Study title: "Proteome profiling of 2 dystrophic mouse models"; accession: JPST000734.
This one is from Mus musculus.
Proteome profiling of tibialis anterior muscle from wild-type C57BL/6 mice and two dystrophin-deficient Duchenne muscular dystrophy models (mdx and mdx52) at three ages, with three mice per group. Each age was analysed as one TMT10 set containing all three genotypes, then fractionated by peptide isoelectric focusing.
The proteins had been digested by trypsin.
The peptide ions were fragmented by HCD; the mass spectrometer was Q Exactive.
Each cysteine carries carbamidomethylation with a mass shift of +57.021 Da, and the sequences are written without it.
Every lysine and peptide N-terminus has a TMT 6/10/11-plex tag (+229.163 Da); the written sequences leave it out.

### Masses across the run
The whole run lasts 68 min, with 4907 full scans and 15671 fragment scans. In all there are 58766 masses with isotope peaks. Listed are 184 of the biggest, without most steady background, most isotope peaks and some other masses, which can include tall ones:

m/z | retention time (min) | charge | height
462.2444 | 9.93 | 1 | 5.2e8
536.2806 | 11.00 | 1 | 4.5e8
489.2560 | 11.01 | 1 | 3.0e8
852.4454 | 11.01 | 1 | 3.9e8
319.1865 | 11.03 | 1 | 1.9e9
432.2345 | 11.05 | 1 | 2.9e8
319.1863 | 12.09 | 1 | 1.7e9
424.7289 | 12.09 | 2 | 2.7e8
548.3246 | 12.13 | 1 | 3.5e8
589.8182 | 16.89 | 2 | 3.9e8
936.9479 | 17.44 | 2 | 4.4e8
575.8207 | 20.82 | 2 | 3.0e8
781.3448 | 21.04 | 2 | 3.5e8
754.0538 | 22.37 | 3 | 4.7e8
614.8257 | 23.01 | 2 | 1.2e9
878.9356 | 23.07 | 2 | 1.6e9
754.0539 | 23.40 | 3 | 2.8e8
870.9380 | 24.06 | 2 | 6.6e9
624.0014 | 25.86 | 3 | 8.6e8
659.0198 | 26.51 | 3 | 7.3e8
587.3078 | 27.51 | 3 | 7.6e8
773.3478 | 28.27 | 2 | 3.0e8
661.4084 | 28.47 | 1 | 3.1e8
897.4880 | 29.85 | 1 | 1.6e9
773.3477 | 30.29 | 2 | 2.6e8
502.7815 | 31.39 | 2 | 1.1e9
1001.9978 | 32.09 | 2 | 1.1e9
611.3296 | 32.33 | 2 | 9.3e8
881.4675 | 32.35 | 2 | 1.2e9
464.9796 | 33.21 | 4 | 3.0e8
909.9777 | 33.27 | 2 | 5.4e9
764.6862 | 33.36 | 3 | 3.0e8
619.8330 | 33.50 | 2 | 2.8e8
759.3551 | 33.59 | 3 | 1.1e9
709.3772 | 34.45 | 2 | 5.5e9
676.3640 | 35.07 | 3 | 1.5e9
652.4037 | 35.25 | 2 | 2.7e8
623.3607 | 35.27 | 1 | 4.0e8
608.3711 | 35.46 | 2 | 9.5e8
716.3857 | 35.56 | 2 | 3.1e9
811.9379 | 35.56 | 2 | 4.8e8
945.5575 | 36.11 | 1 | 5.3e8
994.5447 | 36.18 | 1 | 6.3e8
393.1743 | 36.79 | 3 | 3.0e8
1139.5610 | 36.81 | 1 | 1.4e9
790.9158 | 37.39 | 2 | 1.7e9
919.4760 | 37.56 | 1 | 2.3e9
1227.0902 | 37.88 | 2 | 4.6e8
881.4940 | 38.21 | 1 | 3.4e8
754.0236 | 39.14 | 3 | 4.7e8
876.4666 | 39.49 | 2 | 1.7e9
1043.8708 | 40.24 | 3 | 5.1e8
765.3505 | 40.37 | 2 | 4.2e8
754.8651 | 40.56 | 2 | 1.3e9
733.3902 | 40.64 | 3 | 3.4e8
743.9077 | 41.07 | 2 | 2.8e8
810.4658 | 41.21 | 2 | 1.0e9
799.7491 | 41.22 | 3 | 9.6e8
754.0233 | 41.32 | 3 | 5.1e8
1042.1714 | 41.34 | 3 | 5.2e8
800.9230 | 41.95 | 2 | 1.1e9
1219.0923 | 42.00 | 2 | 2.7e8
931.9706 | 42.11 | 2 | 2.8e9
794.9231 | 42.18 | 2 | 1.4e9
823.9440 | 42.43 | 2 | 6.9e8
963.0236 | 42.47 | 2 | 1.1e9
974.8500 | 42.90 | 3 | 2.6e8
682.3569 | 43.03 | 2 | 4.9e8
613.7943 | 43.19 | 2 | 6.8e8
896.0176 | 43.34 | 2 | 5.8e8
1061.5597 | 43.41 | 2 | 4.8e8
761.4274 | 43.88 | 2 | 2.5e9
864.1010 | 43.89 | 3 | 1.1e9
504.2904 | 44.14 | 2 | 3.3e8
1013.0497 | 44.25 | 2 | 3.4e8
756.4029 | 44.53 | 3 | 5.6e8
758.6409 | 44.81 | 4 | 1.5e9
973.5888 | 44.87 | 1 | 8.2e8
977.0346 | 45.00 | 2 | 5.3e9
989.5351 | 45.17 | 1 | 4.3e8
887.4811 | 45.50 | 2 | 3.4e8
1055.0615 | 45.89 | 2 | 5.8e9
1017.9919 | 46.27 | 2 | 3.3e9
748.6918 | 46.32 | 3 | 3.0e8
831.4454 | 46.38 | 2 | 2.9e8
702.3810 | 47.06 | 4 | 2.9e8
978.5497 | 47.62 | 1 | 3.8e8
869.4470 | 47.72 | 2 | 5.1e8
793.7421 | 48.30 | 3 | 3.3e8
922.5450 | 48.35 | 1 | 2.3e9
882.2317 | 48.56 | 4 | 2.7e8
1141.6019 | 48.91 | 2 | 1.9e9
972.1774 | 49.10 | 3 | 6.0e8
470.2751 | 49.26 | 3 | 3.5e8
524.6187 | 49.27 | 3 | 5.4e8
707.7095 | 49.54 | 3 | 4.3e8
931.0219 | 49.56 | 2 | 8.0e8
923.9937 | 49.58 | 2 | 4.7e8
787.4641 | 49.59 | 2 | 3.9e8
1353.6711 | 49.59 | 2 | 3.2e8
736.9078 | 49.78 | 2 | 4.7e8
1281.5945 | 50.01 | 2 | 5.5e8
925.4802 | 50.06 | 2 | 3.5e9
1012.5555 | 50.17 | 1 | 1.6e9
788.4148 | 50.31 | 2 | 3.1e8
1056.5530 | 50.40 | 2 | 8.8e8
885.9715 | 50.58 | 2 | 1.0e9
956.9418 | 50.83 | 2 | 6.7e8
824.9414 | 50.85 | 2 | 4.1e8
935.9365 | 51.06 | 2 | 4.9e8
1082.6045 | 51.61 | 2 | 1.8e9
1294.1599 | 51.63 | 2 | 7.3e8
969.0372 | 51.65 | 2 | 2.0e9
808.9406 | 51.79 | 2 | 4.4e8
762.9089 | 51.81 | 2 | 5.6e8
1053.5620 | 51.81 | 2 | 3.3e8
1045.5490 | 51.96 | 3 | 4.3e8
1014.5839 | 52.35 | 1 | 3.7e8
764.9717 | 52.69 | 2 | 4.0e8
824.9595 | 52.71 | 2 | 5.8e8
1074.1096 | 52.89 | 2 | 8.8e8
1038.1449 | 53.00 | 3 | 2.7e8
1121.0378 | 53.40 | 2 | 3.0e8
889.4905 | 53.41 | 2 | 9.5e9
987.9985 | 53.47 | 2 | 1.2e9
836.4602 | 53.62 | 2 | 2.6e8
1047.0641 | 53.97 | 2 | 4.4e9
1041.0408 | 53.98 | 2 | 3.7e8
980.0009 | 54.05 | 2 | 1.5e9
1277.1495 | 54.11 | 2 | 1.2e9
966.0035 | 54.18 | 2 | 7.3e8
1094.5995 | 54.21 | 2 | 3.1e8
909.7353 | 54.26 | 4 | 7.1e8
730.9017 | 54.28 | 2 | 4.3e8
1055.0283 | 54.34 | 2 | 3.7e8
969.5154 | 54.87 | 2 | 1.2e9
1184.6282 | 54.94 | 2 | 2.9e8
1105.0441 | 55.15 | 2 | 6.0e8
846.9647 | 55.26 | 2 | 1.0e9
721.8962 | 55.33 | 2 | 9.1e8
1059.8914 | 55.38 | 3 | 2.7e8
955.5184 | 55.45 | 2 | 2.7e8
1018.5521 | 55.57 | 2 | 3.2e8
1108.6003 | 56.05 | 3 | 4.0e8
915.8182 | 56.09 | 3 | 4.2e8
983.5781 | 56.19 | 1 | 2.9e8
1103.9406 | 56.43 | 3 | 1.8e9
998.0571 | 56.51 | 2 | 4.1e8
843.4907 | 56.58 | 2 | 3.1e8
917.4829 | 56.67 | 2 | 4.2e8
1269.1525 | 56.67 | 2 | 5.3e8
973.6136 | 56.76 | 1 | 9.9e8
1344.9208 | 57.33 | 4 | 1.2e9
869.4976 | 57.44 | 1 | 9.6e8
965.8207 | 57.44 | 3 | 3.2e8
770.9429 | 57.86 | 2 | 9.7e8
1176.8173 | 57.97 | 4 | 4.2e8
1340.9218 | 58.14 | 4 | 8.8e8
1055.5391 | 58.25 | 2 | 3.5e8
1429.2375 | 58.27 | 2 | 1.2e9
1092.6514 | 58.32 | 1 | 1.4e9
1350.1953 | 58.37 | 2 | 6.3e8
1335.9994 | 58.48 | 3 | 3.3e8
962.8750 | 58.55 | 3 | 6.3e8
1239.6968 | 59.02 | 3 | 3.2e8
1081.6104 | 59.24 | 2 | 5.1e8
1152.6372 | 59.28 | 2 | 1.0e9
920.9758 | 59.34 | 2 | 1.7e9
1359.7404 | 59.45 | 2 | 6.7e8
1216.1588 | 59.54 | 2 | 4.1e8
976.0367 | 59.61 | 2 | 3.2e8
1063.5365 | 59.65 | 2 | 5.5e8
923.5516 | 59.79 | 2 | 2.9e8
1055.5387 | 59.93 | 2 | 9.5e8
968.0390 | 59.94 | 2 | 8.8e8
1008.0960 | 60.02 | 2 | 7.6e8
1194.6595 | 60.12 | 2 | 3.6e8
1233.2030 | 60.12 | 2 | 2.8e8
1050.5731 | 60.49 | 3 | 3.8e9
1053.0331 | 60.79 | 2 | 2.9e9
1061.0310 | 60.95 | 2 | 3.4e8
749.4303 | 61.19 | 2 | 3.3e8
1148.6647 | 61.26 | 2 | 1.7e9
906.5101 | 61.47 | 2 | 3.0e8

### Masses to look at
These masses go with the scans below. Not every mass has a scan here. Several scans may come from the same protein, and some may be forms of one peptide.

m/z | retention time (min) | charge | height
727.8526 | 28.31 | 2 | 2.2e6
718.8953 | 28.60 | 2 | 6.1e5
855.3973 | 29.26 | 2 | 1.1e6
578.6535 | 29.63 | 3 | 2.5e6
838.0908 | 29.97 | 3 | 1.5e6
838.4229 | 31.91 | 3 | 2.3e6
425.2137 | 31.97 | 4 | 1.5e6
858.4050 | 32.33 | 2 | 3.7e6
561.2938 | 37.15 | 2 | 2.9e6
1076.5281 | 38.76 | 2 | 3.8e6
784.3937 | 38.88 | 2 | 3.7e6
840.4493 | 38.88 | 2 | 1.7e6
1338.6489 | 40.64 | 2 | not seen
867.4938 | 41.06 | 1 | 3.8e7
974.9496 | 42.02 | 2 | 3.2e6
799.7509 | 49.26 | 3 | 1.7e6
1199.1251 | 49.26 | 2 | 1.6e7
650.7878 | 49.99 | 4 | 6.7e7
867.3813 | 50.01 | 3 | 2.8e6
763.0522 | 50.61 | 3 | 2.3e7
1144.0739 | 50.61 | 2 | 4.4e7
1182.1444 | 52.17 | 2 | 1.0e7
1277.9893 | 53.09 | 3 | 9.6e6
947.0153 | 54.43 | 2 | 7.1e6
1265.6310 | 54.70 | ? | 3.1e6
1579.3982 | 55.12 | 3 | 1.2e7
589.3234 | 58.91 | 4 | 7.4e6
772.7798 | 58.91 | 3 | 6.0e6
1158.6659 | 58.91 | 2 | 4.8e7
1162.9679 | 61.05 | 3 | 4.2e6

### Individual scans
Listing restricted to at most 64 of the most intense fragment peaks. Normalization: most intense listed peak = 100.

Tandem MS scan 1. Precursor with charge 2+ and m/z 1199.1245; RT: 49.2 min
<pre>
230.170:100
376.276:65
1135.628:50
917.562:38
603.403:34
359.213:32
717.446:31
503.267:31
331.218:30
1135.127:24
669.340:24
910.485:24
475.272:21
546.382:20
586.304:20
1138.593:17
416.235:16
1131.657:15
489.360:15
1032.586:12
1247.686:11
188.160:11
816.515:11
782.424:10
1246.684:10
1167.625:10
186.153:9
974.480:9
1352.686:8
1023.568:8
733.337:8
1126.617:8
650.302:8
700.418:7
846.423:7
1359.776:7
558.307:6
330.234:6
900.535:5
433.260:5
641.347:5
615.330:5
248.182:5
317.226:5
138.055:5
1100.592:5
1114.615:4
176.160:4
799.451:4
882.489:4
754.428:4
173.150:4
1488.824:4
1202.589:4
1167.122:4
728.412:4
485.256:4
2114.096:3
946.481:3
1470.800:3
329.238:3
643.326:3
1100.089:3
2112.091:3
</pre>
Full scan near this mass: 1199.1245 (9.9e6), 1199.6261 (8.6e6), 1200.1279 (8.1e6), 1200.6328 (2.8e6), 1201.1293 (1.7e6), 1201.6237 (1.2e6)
Peptide call: EGSM[Oxidation]M[Oxidation]LQIDVDTVNGGLK, secure
Source protein: Methanethiol oxidase (Selenbp1, P17563)
Fragment ions:
230.170 tag ion
331.218 a1
359.213 b1
376.276 y1
416.235 b2
475.272 a3
485.256 b3-H2O
489.360 y2
503.267 b3
546.382 y3
586.304 b4-CH4SO
603.403 y4
615.330 y10-NH3(2+)
650.302 b4
700.418 y5-NH3
717.446 y5
733.337 b5-CH4SO
816.515 y6
846.423 b6-CH4SO
900.535 y7-NH3
917.562 y7
974.480 b7-CH4SO
1032.586 y8
1131.657 y9
1167.122 precursor-CH4SO(2+)
1167.625 precursor-CH4SO(2+)+i
1202.589 b9-CH4SO
1246.684 y10
1247.686 y10+i
1359.776 y11
1470.800 y12-NH3

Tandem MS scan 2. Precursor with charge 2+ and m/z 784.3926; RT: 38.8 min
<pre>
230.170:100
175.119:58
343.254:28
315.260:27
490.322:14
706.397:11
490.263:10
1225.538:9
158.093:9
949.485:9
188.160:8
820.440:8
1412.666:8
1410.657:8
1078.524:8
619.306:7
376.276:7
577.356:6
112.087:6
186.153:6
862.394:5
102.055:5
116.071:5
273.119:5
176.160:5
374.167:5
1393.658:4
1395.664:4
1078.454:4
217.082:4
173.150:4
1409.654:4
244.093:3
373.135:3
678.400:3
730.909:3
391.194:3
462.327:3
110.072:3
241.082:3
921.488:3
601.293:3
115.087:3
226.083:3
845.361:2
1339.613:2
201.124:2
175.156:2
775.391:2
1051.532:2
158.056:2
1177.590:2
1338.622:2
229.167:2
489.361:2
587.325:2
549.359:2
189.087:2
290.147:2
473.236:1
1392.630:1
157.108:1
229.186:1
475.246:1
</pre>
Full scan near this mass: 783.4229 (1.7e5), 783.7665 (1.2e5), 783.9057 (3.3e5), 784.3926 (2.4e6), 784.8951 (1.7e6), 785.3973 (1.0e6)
Peptide call: IFSENEEVTDR, secure
Source protein: Sarcoplasmic/endoplasmic reticulum calcium ATPase 1 (Atp2a1, Q8R429)
Fragment ions:
102.055 imm E
112.087 imm R-NH3
157.108 y1-H2O
158.093 y1-NH3
175.119 y1
189.087 SE-CO internal
201.124 VT internal
217.082 SE internal
226.083 EN-H2O internal
230.170 tag ion
244.093 EN internal
273.119 y2-NH3
290.147 y2
315.260 a1
343.254 b1
373.135 ENE internal
374.167 y3-NH3
391.194 y3
462.327 a2
473.236 y4-NH3
490.263 y4
490.322 b2
549.359 a3
577.356 b3
601.293 y5-H2O
619.306 y5
678.400 a4
706.397 b4
775.391 precursor-H2O(2+)
820.440 b5
845.361 y7-NH3
862.394 y7
921.488 a6
949.485 b6
1078.454 y9
1078.524 b7
1177.590 b8
1225.538 y10
1393.658 b10

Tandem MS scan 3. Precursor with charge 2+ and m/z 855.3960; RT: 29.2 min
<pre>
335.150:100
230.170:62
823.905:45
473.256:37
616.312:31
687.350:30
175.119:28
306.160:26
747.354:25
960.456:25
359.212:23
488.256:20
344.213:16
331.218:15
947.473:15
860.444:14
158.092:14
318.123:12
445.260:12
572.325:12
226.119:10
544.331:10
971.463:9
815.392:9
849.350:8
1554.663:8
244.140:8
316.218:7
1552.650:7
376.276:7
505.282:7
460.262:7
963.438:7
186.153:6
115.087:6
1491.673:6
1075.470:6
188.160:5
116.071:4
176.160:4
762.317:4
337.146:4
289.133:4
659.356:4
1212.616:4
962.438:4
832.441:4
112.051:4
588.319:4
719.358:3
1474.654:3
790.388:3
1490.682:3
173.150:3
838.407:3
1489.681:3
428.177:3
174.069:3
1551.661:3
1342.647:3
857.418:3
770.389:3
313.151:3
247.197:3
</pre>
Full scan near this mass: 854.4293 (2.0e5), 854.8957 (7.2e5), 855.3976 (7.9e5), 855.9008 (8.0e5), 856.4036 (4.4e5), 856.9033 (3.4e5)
Peptide call: EEQMLSPQSDCR picked at isotope +1, secure
Source protein: LIM and calponin homology domains 1 (Limch1, A0A571BG24)
Fragment ions:
158.092 y1-NH3
175.119 y1
226.119 PQ internal
230.170 tag ion
313.151 SPQ internal
318.123 y2-NH3
331.218 a1
335.150 y2
359.212 b1
428.177 PQSD internal
460.262 a2
488.256 b2
588.319 a3
616.312 b3
719.358 a4
747.354 b4
762.317 y6
832.441 a5
849.350 y7
860.444 b5
947.473 b6
962.438 y8
963.438 y8+i
1075.470 y9-H2O

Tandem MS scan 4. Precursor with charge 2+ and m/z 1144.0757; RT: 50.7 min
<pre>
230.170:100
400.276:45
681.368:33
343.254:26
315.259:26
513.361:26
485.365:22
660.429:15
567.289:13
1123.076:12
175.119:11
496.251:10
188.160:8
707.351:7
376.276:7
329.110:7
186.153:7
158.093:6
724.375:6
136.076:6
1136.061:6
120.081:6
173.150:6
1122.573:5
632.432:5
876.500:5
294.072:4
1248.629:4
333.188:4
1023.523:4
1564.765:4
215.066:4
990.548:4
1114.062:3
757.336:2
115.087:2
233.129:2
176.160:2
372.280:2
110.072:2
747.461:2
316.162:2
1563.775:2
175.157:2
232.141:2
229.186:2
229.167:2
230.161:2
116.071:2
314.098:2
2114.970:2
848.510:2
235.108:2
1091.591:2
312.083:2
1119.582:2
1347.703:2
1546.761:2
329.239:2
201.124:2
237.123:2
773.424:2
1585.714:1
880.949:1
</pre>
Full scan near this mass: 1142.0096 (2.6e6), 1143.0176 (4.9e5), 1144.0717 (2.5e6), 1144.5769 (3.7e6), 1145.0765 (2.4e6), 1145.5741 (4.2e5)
Peptide call: IGIFSENEEVTDRAYTGR picked at isotope +1, probable
Source protein: Sarcoplasmic/endoplasmic reticulum calcium ATPase 1 (Atp2a1, Q8R429)
Fragment ions:
120.081 imm F
136.076 imm Y
158.093 y1-NH3
175.119 y1
201.124 VT internal
230.170 tag ion
232.141 y2
235.108 FS internal
315.259 a1
316.162 y3-NH3
333.188 y3
343.254 b1
372.280 a2
400.276 b2
485.365 a3
496.251 y4
513.361 b3
567.289 y5
632.432 a4
660.429 b4
747.461 b5
848.510 a6
876.500 b6
990.548 b7
1091.591 a8
1119.582 b8
1248.629 b9
1347.703 b10
1546.761 b12-NH3
1563.775 b12

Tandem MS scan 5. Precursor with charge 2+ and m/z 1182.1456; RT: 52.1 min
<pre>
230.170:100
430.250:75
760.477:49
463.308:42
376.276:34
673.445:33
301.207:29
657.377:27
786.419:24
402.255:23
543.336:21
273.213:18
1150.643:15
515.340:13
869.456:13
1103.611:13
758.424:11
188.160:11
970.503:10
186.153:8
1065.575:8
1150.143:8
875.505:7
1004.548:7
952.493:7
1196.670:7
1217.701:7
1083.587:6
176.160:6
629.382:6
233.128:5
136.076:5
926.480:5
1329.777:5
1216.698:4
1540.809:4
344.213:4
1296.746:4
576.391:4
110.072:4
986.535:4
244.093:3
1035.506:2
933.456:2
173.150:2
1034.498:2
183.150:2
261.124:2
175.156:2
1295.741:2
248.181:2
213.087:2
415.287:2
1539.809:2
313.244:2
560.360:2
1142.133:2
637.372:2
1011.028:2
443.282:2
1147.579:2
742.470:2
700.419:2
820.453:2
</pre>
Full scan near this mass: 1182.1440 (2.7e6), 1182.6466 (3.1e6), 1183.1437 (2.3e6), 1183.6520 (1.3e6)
Peptide call: AEINEM[Oxidation]TIIVEDSPLSK, secure
Source protein: Kelch-like protein 31 (Klhl31, Q8BWA5)
Fragment ions:
230.170 tag ion
244.093 NE internal
273.213 a1
301.207 b1
376.276 y1
402.255 a2
430.250 b2
463.308 y2
515.340 a3
543.336 b3
576.391 y3
629.382 a4
657.377 b4
673.445 y4
742.470 y5-H2O
758.424 a5
760.477 y5
786.419 b5
869.456 b6-CH4SO
875.505 y6
933.456 b6
970.503 b7-CH4SO
986.535 y7-H2O
1004.548 y7
1034.498 b7
1035.506 b7+i
1083.587 b8-CH4SO
1103.611 y8
1147.579 b8
1150.143 precursor-CH4SO(2+)
1150.643 precursor-CH4SO(2+)+i
1196.670 b9-CH4SO
1216.698 y9
1217.701 y9+i
1295.741 b10-CH4SO
1329.777 y10
1539.809 b12-CH4SO

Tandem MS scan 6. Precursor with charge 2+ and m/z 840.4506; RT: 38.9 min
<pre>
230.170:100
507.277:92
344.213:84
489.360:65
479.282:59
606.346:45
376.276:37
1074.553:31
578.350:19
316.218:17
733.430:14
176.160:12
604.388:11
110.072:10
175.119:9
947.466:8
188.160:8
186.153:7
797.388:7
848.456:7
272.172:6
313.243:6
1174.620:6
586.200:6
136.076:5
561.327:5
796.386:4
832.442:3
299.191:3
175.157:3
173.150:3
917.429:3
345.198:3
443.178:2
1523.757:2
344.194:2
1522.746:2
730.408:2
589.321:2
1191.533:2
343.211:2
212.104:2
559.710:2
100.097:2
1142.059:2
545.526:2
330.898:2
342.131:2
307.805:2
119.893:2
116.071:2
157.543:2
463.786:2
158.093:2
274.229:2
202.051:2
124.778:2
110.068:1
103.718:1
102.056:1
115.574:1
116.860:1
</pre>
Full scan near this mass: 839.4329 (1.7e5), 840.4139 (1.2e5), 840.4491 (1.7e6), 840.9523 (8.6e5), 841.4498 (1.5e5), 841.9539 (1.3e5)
Peptide call: NYVPEDEDLK, secure
Source protein: Coiled-coil domain-containing protein 12 (Ccdc12, Q8R344)
Fragment ions:
102.056 imm E
136.076 imm Y
230.170 tag ion
316.218 a1
342.131 PED internal
344.213 b1
376.276 y1
479.282 a2
489.360 y2
507.277 b2
578.350 a3
586.200 PEDED internal
589.321 b3-NH3
604.388 y3
606.346 b3
733.430 y4
832.442 b5
848.456 y5
947.466 b6
1074.553 y7
1191.533 b8

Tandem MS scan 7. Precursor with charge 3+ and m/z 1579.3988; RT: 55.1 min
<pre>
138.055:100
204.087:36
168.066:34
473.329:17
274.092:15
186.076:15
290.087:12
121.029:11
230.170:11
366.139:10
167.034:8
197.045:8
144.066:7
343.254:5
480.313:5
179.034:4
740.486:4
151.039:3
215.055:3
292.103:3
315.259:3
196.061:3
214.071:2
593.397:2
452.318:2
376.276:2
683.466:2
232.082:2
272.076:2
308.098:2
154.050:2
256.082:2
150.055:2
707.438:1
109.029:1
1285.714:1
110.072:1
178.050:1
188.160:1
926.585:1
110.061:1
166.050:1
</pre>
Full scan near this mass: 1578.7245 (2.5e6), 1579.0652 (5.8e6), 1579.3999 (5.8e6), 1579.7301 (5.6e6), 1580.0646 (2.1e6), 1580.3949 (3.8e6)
Peptide call: no confident match

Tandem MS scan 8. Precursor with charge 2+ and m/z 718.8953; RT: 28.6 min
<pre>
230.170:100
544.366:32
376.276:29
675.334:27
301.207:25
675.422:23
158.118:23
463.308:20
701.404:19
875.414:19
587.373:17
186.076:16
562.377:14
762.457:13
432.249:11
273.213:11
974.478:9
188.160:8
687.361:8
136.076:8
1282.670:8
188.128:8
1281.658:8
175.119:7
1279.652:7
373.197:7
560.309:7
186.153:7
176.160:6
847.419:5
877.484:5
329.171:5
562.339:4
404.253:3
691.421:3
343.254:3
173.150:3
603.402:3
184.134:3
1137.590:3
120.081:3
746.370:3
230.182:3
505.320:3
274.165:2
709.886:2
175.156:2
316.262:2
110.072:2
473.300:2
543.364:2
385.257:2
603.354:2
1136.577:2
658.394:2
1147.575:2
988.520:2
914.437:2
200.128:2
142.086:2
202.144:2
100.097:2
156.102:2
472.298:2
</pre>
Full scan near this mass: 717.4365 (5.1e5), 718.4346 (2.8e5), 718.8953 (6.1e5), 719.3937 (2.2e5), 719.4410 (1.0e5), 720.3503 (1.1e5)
Peptide call: AMQDAEVSK, secure
Source protein: Stress-70 protein, mitochondrial (Hspa9, P38647)
Fragment ions:
230.170 tag ion
273.213 a1
301.207 b1
376.276 y1
404.253 a2
432.249 b2
463.308 y2
544.366 y3-H2O
560.309 b3
562.377 y3
675.334 b4
691.421 y4
709.886 precursor-H2O(2+)
746.370 b5
762.457 y5
847.419 a6
875.414 b6
877.484 y6
974.478 b7
988.520 y7-NH3
1136.577 y8
1137.590 y8+i

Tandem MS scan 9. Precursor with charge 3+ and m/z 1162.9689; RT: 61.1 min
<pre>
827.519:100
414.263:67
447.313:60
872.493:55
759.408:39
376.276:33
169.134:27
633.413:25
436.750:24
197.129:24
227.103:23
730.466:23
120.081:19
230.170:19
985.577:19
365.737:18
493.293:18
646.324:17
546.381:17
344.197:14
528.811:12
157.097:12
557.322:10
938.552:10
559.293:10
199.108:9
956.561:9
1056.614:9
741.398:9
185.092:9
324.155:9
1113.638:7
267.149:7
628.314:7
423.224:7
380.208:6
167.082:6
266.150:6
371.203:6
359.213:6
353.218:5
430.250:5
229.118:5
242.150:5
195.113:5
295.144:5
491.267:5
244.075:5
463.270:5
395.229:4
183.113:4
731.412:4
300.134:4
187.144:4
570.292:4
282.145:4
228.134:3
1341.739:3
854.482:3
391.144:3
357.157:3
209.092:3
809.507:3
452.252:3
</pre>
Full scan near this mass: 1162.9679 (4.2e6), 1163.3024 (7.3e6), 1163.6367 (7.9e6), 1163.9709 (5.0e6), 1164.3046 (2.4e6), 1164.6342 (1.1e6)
Peptide call: EAESLLLAGVEVPEPVFFCTIEPPSVAK, secure
Source protein: Ribosome-releasing factor 2, mitochondrial (Gfm2, Q8R2Q4)
Fragment ions:
120.081 imm F
157.097 GV internal
167.082 PS-H2O internal
169.134 VP-CO internal
185.092 PS internal
195.113 PP internal
197.129 VP internal
199.108 PE-CO internal
209.092 PE-H2O internal
227.103 PE internal
228.134 AGV internal
229.118 VE internal
230.170 tag ion
242.150 LAG internal
267.149 FF-CO internal
282.145 PPS internal
295.144 FF internal
324.155 PEP internal
344.197 PVF internal
359.213 b1
365.737 y5(2+)
376.276 y1
414.263 y6(2+)
423.224 VPEP internal
430.250 b2
447.313 y2
452.252 PPSVA internal
491.267 PVFF internal
546.381 y3
559.293 b3
570.292 PEPVF internal
628.314 b4-H2O
633.413 y4
646.324 b4
730.466 y5
731.412 a5
741.398 b5-H2O
759.408 b5
809.507 y6-H2O
827.519 y6
854.482 b6-H2O
872.493 b6
938.552 y7-H2O
956.561 y7
985.577 b7
1056.614 b8
1113.638 b9
1341.739 b11

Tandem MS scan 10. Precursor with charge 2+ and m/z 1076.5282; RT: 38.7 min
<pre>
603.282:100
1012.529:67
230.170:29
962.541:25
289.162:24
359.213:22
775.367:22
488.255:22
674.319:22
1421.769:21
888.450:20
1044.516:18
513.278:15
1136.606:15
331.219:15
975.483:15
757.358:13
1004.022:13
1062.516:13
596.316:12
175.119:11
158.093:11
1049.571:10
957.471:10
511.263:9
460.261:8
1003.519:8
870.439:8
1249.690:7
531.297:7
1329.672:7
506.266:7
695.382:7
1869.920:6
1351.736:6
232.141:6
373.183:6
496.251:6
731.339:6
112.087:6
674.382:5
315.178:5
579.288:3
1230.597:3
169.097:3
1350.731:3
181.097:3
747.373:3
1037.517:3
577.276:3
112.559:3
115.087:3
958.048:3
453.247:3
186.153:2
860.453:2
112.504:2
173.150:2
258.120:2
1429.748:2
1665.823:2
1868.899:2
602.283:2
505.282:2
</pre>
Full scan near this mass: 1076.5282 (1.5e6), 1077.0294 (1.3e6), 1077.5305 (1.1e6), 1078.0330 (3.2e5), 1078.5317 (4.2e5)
Peptide call: EEDATLSSPAVVM[Oxidation]PTM[Oxidation]GR, secure
Source protein: Methylmalonate-semialdehyde/malonate-semialdehyde dehydrogenase [acylating], mitochondrial (Aldh6a1, Q9EQ20)
Fragment ions:
112.087 imm R-NH3
158.093 y1-NH3
169.097 PA internal
175.119 y1
230.170 tag ion
232.141 y2
315.178 y3-CH4SO
331.219 a1
359.213 b1
460.261 a2
488.255 b2
513.278 y5-CH4SO
577.276 y5
603.282 b3
674.319 b4
747.373 a5
757.358 b5-H2O
775.367 b5
860.453 a6
870.439 b6-H2O
888.450 b6
957.471 b7-H2O
975.483 b7
1062.516 b8
1230.597 b10
1329.672 b11

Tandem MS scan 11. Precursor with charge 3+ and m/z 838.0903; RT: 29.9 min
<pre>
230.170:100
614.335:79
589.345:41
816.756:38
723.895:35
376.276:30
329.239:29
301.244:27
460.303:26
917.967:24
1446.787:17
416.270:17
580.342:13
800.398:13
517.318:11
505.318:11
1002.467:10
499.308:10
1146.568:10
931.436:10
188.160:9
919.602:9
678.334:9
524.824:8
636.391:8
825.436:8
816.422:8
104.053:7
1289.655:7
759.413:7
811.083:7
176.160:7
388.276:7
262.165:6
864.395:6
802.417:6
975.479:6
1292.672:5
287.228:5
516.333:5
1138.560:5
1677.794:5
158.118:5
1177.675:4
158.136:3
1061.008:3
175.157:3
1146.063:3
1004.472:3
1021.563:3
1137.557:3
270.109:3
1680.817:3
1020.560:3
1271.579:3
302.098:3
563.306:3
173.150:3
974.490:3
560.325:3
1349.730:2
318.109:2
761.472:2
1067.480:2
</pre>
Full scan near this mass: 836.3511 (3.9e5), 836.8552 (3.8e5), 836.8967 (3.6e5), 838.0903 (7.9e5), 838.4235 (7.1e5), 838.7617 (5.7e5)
Peptide call: VSM[Oxidation]N[Deamidated]GEMAPGDEEGKEK, secure
Source protein: LIM and calponin homology domains 1 (Limch1, A0A571BG24)
Fragment ions:
104.053 imm M
230.170 tag ion
270.109 PGD internal
301.244 a1
302.098 N[Deamidated]GE internal
318.109 GEM internal
329.239 b1
376.276 y1
388.276 a2
416.270 b2
460.303 y4(2+)
499.308 b3-CH4SO
505.318 y2
524.824 y5(2+)
563.306 b3
580.342 y6-H2O(2+)
589.345 y6(2+)
614.335 b4-CH4SO
678.334 b4
723.895 y9(2+)
759.413 y10(2+)
800.398 b6-CH4SO
816.422 y11-NH3(2+)
816.756 precursor-CH4SO(3+)
864.395 b6
917.967 y13(2+)
919.602 y4
931.436 b7-CH4SO
975.479 y14(2+)
1004.472 b15(2+)
1177.675 y6
1271.579 b11-CH4SO
1349.730 y8
1446.787 y9

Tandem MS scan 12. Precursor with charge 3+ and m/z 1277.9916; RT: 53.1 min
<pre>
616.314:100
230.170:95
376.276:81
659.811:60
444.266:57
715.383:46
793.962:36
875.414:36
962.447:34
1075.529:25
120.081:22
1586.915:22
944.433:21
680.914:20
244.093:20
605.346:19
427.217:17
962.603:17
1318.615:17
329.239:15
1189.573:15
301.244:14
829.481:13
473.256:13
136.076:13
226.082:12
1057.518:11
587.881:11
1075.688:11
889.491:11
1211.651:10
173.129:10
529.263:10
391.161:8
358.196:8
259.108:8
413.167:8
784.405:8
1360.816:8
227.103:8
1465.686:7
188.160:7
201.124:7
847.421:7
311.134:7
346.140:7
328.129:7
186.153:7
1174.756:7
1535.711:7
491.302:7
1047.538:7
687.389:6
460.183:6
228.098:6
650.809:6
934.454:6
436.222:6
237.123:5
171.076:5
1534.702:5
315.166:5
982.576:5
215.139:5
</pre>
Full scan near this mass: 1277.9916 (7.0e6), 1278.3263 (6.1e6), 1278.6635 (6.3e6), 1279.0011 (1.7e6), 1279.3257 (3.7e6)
Peptide call: VDGDVCSLNEFSITGSTYAPEGEVLKNDK, secure
Source protein: Sarcoplasmic/endoplasmic reticulum calcium ATPase 1 (Atp2a1, Q8R429)
Fragment ions:
120.081 imm F
136.076 imm Y
173.129 SL-CO internal
201.124 SL internal
215.139 IT internal
226.082 NE-H2O internal
227.103 PE internal
230.170 tag ion
244.093 NE internal
301.244 a1
315.166 SLN internal
329.239 b1
376.276 y1
391.161 NEF internal
413.167 PEGE internal
444.266 b2
491.302 y2
587.881 y6(2+)
605.346 y3
616.314 b4
680.914 y8(2+)
687.389 a5
715.383 b5
793.962 y10(2+)
829.481 y11(2+)
847.421 a6
875.414 b6
934.454 a7
944.433 b7-H2O
962.447 b7
962.603 y4
1047.538 a8
1057.518 b8-H2O
1075.529 b8
1075.688 y5
1174.756 y6
1189.573 b9
1318.615 b10
1360.816 y8
1465.686 b11
1534.702 b12-H2O
1535.711 b12-H2O+i
1586.915 y10

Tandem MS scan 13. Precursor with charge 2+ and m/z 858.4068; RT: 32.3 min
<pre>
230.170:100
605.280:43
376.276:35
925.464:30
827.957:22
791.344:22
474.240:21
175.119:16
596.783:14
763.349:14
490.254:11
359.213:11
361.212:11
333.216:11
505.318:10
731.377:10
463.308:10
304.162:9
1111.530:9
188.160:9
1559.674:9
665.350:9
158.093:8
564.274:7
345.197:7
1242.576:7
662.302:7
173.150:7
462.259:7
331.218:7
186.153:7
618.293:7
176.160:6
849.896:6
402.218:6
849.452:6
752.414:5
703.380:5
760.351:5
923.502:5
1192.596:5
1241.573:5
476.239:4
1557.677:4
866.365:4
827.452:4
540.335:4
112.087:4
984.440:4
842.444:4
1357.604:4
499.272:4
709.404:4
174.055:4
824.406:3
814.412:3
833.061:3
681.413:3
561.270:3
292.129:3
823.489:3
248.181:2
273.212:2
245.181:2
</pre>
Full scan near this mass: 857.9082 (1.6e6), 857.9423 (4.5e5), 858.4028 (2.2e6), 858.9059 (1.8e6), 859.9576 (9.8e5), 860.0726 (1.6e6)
Peptide call: MEDGEPYCEK, secure
Source protein: LIM domain-binding protein 3 (Ldb3, Q9JKS4)
Fragment ions:
230.170 tag ion
333.216 a1
361.212 b1
376.276 y1
462.259 a2
490.254 b2
505.318 y2
605.280 b3
662.302 b4
665.350 y3
763.349 a5
791.344 b5
849.896 precursor-NH3(2+)
925.464 y5
1111.530 y7

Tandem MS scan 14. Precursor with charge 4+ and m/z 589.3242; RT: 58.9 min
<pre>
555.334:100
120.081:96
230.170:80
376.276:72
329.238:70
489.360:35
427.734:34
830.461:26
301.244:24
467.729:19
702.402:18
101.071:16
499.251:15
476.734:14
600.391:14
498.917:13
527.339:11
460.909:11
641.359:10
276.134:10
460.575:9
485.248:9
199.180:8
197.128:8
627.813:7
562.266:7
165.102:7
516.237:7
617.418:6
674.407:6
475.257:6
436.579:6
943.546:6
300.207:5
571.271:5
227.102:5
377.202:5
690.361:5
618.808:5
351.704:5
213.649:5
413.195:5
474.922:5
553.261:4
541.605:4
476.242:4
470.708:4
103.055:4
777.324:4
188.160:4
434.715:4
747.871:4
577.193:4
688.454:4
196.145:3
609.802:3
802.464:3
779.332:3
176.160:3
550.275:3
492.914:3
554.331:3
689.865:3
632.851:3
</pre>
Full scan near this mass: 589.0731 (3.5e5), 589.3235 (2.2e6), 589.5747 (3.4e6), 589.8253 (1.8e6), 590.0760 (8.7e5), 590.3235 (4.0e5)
Peptide call: VPEFQLLIGDDATAQLK + a calcium ion in place of two protons (+37.947 Da) (site open), probable
Source protein: Mannose-6-phosphate isomerase (Mpi, Q924M7)
Fragment ions:
101.071 imm Q
120.081 imm F
227.102 PE internal
230.170 tag ion
276.134 FQ internal
301.244 a1
329.238 b1
376.276 y1
489.360 y2
527.339 a3
555.334 b3
600.391 y3-NH3
617.418 y3
674.407 a4
688.454 y4
702.402 b4
802.464 a5
830.461 b5
943.546 b6

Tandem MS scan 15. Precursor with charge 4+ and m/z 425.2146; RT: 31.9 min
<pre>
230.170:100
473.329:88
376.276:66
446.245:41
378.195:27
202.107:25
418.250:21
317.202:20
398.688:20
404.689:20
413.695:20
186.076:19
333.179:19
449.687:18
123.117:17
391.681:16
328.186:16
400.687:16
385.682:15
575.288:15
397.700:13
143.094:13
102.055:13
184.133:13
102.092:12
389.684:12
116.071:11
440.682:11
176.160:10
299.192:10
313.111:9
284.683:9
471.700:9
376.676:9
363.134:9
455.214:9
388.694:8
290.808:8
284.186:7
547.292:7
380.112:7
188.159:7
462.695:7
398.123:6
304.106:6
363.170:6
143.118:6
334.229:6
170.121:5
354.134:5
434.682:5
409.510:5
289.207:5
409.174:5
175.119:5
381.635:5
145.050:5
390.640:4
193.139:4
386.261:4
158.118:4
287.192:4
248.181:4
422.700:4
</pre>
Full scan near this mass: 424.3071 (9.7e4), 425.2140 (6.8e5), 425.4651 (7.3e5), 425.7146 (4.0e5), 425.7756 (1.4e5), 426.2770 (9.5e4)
Peptide call: SEETLDEGPPK plus a calcium ion in place of two protons (+37.947 Da), site not determined, probable
Source protein: Peptidyl-prolyl cis-trans isomerase FKBP3 (Fkbp3, Q62446)
Fragment ions:
102.055 imm E
230.170 tag ion
289.207 a1
317.202 b1
376.276 y1
388.694 y5-H2O(2+)
397.700 y5(2+)
418.250 a2
446.245 b2
455.214 y6(2+)
473.329 y2
547.292 a3
575.288 b3

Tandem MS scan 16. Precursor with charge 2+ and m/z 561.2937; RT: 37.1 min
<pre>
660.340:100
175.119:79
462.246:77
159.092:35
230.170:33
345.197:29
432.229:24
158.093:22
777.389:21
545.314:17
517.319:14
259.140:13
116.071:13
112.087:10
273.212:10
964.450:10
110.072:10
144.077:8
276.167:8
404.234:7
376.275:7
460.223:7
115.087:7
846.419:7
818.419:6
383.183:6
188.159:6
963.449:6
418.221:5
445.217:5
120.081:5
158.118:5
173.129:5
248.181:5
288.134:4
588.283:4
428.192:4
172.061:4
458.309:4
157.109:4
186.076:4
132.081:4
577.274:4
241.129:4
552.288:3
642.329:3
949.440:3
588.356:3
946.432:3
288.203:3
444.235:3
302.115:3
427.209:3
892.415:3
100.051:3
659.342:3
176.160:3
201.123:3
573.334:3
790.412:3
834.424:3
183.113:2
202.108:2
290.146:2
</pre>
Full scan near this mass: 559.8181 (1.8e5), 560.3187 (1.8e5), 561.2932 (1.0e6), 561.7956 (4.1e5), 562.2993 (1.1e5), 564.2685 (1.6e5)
Peptide call: DSLDWTR, secure
Source protein: Bifunctional arginine demethylase and lysyl-hydroxylase JMJD6 (Jmjd6, Q9ERI5)
Fragment ions:
112.087 imm R-NH3
157.109 y1-H2O
158.093 y1-NH3
159.092 imm W
173.129 SL-CO internal
175.119 y1
183.113 SL-H2O internal
201.123 SL internal
230.170 tag ion
259.140 y2-NH3
276.167 y2
288.134 WT internal
302.115 DW internal
345.197 b1
404.234 a2
432.229 b2
444.235 y3-H2O
445.217 y3-NH3
462.246 y3
517.319 a3
545.314 b3
552.288 precursor-H2O(2+)
577.274 y4
642.329 b4-H2O
660.340 b4
777.389 y6
846.419 b5

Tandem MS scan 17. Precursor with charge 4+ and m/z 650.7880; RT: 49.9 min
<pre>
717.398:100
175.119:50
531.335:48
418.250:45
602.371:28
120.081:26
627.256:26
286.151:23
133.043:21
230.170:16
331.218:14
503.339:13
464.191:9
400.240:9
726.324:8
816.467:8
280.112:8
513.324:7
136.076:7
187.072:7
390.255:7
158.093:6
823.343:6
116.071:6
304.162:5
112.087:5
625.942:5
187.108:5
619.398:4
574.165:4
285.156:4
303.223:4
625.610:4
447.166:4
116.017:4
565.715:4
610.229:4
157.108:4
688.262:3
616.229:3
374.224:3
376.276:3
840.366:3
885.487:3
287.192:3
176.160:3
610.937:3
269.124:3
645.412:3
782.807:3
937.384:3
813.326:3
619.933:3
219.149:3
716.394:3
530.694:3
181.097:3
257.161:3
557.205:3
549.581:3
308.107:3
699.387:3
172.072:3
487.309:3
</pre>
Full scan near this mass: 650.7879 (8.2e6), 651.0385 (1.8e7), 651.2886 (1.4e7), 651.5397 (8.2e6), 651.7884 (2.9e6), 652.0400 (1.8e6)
Peptide call: TSLADVCFVEEQNNVYCER and a calcium ion in place of two protons (+37.947 Da), position not fixed by the fragments, probable
Source protein: LIM domain-binding protein 3 (Ldb3, Q9JKS4)
Fragment ions:
112.087 imm R-NH3
120.081 imm F
133.043 imm C(cam)
136.076 imm Y
157.108 y1-H2O
158.093 y1-NH3
175.119 y1
187.072 AD internal
230.170 tag ion
280.112 CF-CO internal
286.151 y2-H2O
303.223 a1
304.162 y2
308.107 CF internal
331.218 b1
390.255 a2
400.240 b2-H2O
418.250 b2
447.166 y3-NH3
464.191 y3
503.339 a3
513.324 b3-H2O
531.335 b3
602.371 b4
610.229 y4-NH3
616.229 y9-H2O(2+)
627.256 y4
699.387 b5-H2O
717.398 b5
726.324 y5
816.467 b6
823.343 y6-NH3
840.366 y6
937.384 y7-NH3

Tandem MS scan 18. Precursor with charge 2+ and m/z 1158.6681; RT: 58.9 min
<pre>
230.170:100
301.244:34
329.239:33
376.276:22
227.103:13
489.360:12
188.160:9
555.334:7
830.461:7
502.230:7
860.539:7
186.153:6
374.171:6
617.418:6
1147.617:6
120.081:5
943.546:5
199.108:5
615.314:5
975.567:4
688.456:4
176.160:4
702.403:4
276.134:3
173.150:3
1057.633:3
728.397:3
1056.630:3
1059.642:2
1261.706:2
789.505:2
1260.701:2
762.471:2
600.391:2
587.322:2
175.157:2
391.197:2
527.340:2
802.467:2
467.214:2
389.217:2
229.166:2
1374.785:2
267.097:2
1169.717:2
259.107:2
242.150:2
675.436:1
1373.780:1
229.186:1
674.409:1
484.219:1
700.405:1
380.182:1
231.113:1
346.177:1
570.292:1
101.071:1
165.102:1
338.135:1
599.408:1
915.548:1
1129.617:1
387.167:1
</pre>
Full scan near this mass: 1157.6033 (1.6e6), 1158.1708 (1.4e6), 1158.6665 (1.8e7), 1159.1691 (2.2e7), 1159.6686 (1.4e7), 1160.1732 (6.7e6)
Compared with scan 14, this peptide measures about 37.95 Da lighter. Shared peaks include scan 14's b3, b4, b5, b6, y1, y2, y3 and y4.
Peptide call: VPEFQLLIGDDATAQLK, secure
Source protein: Mannose-6-phosphate isomerase (Mpi, Q924M7)
Fragment ions:
101.071 imm Q
120.081 imm F
199.108 PE-CO internal
227.103 PE internal
230.170 tag ion
242.150 QL internal
276.134 FQ internal
301.244 a1
329.239 b1
374.171 PEF internal
376.276 y1
389.217 FQL internal
489.360 y2
502.230 PEFQ internal
527.340 a3
555.334 b3
599.408 y3-H2O
600.391 y3-NH3
615.314 PEFQL internal
617.418 y3
674.409 a4
688.456 y4
702.403 b4
728.397 PEFQLL internal
789.505 y5
802.467 a5
830.461 b5
860.539 y6
915.548 a6
943.546 b6
975.567 y7
1056.630 b7
1057.633 b7+i
1147.617 y9
1169.717 b8
1260.701 y10
1261.706 y10+i
1373.780 y11
1374.785 y11+i

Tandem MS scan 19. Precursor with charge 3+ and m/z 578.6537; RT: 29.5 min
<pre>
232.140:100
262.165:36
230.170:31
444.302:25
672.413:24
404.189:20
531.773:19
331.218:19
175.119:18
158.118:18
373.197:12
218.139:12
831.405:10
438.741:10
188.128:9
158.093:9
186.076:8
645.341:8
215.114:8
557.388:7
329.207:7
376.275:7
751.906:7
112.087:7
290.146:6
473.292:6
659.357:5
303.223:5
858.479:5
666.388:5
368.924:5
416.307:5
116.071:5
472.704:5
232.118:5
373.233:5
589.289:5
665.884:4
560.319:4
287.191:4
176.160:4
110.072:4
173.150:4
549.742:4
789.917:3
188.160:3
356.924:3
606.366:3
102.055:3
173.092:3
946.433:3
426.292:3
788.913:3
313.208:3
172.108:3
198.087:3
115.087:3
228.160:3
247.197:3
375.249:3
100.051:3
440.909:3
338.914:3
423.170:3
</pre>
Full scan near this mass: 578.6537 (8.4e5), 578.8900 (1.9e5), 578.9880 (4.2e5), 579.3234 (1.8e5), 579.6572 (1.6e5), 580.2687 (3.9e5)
Peptide call: TIIN[Deamidated]ADKDGDGR, secure
Source protein: Calcineurin subunit B type 1 (Ppp3r1, Q63810)
Fragment ions:
112.087 imm R-NH3
158.093 y1-NH3
175.119 y1
215.114 y2-NH3
230.170 tag ion
232.140 y2
303.223 a1
331.218 b1
404.189 y4
416.307 a2
426.292 b2-H2O
438.741 y6(2+)
444.302 b2
473.292 DK internal
531.773 y8(2+)
557.388 b3
589.289 y9(2+)
645.341 DKDG internal
659.357 N[Deamidated]ADK internal
665.884 b8(2+)
666.388 b8(2+)+i
672.413 b4
751.906 b10(2+)
858.479 b6

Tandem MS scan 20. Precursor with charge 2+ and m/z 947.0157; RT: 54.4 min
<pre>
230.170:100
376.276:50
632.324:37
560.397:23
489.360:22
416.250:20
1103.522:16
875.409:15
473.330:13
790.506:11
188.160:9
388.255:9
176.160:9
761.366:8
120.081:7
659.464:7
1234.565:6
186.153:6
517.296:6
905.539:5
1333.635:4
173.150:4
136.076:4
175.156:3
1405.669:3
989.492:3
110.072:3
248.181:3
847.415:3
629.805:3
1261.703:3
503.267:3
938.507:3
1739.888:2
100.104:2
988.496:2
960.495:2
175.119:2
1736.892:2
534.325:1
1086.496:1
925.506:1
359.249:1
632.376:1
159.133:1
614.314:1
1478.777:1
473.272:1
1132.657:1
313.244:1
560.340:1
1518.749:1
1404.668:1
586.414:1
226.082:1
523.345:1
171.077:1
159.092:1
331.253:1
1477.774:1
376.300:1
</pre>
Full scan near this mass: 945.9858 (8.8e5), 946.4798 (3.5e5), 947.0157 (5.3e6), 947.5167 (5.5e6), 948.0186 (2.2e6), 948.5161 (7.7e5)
Peptide call: WTDENIDMVALK, secure
Source protein: Cytoplasmic dynein 1 heavy chain 1 (Dync1h1, Q9JHU4)
Fragment ions:
159.092 imm W
230.170 tag ion
359.249 y1-NH3
376.276 y1
388.255 a1
416.250 b1
489.360 y2
517.296 b2
560.397 y3
614.314 b3-H2O
632.324 b3
659.464 y4
761.366 b4
790.506 y5
847.415 a5
875.409 b5
905.539 y6
938.507 precursor-NH3(2+)
960.495 a6
988.496 b6
1086.496 b7-NH3
1103.522 b7
1132.657 y8
1234.565 b8
1261.703 y9
1333.635 b9
1404.668 b10
1477.774 y11
1478.777 y11+i

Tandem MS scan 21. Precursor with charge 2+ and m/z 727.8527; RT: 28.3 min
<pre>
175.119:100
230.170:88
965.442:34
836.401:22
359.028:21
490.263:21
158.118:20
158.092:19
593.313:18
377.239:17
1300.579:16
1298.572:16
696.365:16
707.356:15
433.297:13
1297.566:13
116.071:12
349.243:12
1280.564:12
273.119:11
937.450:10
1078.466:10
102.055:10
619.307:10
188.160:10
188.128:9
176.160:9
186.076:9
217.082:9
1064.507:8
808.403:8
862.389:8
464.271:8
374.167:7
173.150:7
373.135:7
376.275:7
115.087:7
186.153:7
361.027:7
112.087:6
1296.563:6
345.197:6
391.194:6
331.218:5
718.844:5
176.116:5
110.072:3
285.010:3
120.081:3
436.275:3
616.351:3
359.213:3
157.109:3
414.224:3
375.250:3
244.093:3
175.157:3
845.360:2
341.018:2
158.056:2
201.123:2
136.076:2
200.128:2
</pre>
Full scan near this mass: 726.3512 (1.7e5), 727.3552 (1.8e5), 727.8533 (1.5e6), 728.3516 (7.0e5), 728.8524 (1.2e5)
Against scan 2, this peptide measures about 113.08 Da lighter. Recurring here: that scan's y1, y3, y4, y5, y7 and y9. Moved by the same mass: that scan's b2 to 377.239 (b1 here), b3 to 464.271 (b2 here), b4 to 593.313 (b3 here), b5 to 707.356 (b4 here), b6 to 836.401 (b5 here).
Peptide call: FSENEEVTDR, secure
Source protein: Sarcoplasmic/endoplasmic reticulum calcium ATPase 1 (Atp2a1, Q8R429)
Fragment ions:
102.055 imm E
112.087 imm R-NH3
120.081 imm F
157.109 y1-H2O
158.092 y1-NH3
175.119 y1
201.123 VT internal
217.082 SE internal
230.170 tag ion
244.093 EN internal
273.119 y2-NH3
349.243 a1
373.135 ENE internal
374.167 y3-NH3
377.239 b1
391.194 y3
436.275 a2
464.271 b2
490.263 y4
593.313 b3
619.307 y5
707.356 b4
718.844 precursor-H2O(2+)
808.403 a5
836.401 b5
845.360 y7-NH3
862.389 y7
937.450 a6
965.442 b6
1064.507 b7
1078.466 y9

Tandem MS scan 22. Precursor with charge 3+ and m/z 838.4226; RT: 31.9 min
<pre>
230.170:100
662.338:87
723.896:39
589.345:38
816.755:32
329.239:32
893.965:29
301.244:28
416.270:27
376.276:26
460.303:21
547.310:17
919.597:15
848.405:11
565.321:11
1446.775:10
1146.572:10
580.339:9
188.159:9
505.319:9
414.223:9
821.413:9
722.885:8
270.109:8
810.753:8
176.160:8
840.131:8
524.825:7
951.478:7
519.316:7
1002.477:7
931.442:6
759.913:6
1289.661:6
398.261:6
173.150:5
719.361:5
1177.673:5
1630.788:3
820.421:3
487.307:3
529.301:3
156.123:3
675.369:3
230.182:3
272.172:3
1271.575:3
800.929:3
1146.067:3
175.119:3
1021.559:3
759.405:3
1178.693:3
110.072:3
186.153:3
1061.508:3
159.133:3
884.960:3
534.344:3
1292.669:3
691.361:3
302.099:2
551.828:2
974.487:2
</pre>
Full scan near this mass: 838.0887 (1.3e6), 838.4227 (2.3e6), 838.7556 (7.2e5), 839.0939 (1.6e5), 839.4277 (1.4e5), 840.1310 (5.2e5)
Peptide call: VSMN[Deamidated]GEM[Oxidation]APGDEEGKEK picked at isotope +1, probable
Source protein: LIM and calponin homology domains 1 (Limch1, A0A571BG24)
Fragment ions:
230.170 tag ion
270.109 PGD internal
301.244 a1
302.099 N[Deamidated]GE internal
329.239 b1
376.276 y1
398.261 b2-H2O
416.270 b2
460.303 y4(2+)
487.307 y2-H2O
505.319 y2
519.316 a3
524.825 y5(2+)
529.301 b3-H2O
547.310 b3
580.339 y6-H2O(2+)
589.345 y6(2+)
662.338 b4
675.369 y8(2+)
691.361 a5
719.361 b5
723.896 y9(2+)
816.755 precursor-CH4SO(3+)
848.405 b6
919.597 y4
931.442 b7-CH4SO
1002.477 b8-CH4SO
1177.673 y6
1271.575 b11-CH4SO
1446.775 y9

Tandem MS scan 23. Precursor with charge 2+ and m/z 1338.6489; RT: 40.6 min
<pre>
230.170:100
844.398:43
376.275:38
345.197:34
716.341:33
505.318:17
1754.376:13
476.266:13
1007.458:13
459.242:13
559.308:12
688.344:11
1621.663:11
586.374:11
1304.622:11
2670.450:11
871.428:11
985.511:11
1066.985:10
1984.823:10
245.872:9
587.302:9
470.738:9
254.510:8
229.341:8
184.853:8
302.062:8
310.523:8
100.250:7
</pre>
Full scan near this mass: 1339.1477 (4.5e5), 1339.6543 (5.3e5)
Peptide call: DNQEQYTTIQIANM[Oxidation]M[Oxidation]EEK, probable
Source protein: Interferon-activable protein 204 (Ifi204, P0DOV2) (or a close relative)
Fragment ions:
230.170 tag ion
345.197 b1
376.275 y1
459.242 b2
505.318 y2
559.308 a3
587.302 b3
688.344 a4
716.341 b4
844.398 b5
1007.458 b6
1304.622 b9-H2O

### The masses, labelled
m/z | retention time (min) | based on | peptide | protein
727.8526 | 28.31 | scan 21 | FSENEEVTDR | Atp2a1
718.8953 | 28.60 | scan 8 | AMQDAEVSK | Hspa9
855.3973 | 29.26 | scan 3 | EEQMLSPQSDCR picked at isotope +1 | Limch1
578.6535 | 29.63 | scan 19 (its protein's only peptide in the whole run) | TIIN[Deamidated]ADKDGDGR | Ppp3r1 (rests on one peptide)
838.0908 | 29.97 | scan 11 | VSM[Oxidation]N[Deamidated]GEMAPGDEEGKEK | Limch1
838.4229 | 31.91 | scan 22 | VSMN[Deamidated]GEM[Oxidation]APGDEEGKEK picked at isotope +1 | Limch1
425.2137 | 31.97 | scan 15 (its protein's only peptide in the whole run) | SEETLDEGPPK plus a calcium ion in place of two protons (+37.947 Da), site not determined | Fkbp3 (rests on one peptide)
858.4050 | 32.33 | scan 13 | MEDGEPYCEK | Ldb3
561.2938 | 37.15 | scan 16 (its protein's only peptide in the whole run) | DSLDWTR | Jmjd6 (rests on one peptide)
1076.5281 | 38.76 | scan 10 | EEDATLSSPAVVM[Oxidation]PTM[Oxidation]GR | Aldh6a1
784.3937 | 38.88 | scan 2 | IFSENEEVTDR | Atp2a1
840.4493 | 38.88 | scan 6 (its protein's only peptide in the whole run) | NYVPEDEDLK | Ccdc12 (rests on one peptide)
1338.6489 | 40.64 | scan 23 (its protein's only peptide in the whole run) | DNQEQYTTIQIANM[Oxidation]M[Oxidation]EEK | Ifi204 (or a close relative) (rests on one peptide)
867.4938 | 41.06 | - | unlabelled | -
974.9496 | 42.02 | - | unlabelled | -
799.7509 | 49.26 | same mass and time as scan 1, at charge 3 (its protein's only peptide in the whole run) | EGSM[Oxidation]M[Oxidation]LQIDVDTVNGGLK | Selenbp1 (rests on one peptide)
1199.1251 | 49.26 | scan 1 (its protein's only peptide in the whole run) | EGSM[Oxidation]M[Oxidation]LQIDVDTVNGGLK | Selenbp1 (rests on one peptide)
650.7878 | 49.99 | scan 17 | TSLADVCFVEEQNNVYCER plus a calcium ion in place of two protons (+37.947 Da), site not determined | Ldb3
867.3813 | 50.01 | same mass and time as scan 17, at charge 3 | TSLADVCFVEEQNNVYCER, carrying a calcium ion in place of two protons (+37.947 Da) at an undetermined site | Ldb3
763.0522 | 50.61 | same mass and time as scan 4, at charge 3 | IGIFSENEEVTDRAYTGR picked at isotope +1 | Atp2a1
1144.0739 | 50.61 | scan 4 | IGIFSENEEVTDRAYTGR picked at isotope +1 | Atp2a1
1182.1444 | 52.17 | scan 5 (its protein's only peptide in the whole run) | AEINEM[Oxidation]TIIVEDSPLSK | Klhl31 (rests on one peptide)
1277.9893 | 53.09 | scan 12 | VDGDVCSLNEFSITGSTYAPEGEVLKNDK | Atp2a1
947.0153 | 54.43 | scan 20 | WTDENIDMVALK | Dync1h1
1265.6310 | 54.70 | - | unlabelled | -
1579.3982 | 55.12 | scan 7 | unlabelled | -
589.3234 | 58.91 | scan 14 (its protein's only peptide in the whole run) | VPEFQLLIGDDATAQLK, carrying a calcium ion in place of two protons (+37.947 Da) at an undetermined site | Mpi (rests on one peptide)
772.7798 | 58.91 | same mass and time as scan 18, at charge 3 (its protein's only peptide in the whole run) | VPEFQLLIGDDATAQLK | Mpi (rests on one peptide)
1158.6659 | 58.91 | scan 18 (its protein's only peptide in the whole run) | VPEFQLLIGDDATAQLK | Mpi (rests on one peptide)
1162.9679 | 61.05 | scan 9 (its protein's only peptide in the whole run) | EAESLLLAGVEVPEPVFFCTIEPPSVAK | Gfm2 (rests on one peptide)

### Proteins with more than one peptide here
- Scans 2, 4, 12 and 21: 4 peptides of Sarcoplasmic/endoplasmic reticulum calcium ATPase 1 (Atp2a1, Q8R429). These scans cover residues 372-400 and 639-656 of its 994 residues.
- Scans 3, 11 and 22: 2 peptides of LIM and calponin homology domains 1 (Limch1, A0A571BG24). These scans cover residues 679-690 and 1014-1030 of its 1511 residues.
- Scans 13 and 17: 2 peptides of LIM domain-binding protein 3 (Ldb3, Q9JKS4). These scans cover residues 578-596 and 646-655 of its 723 residues.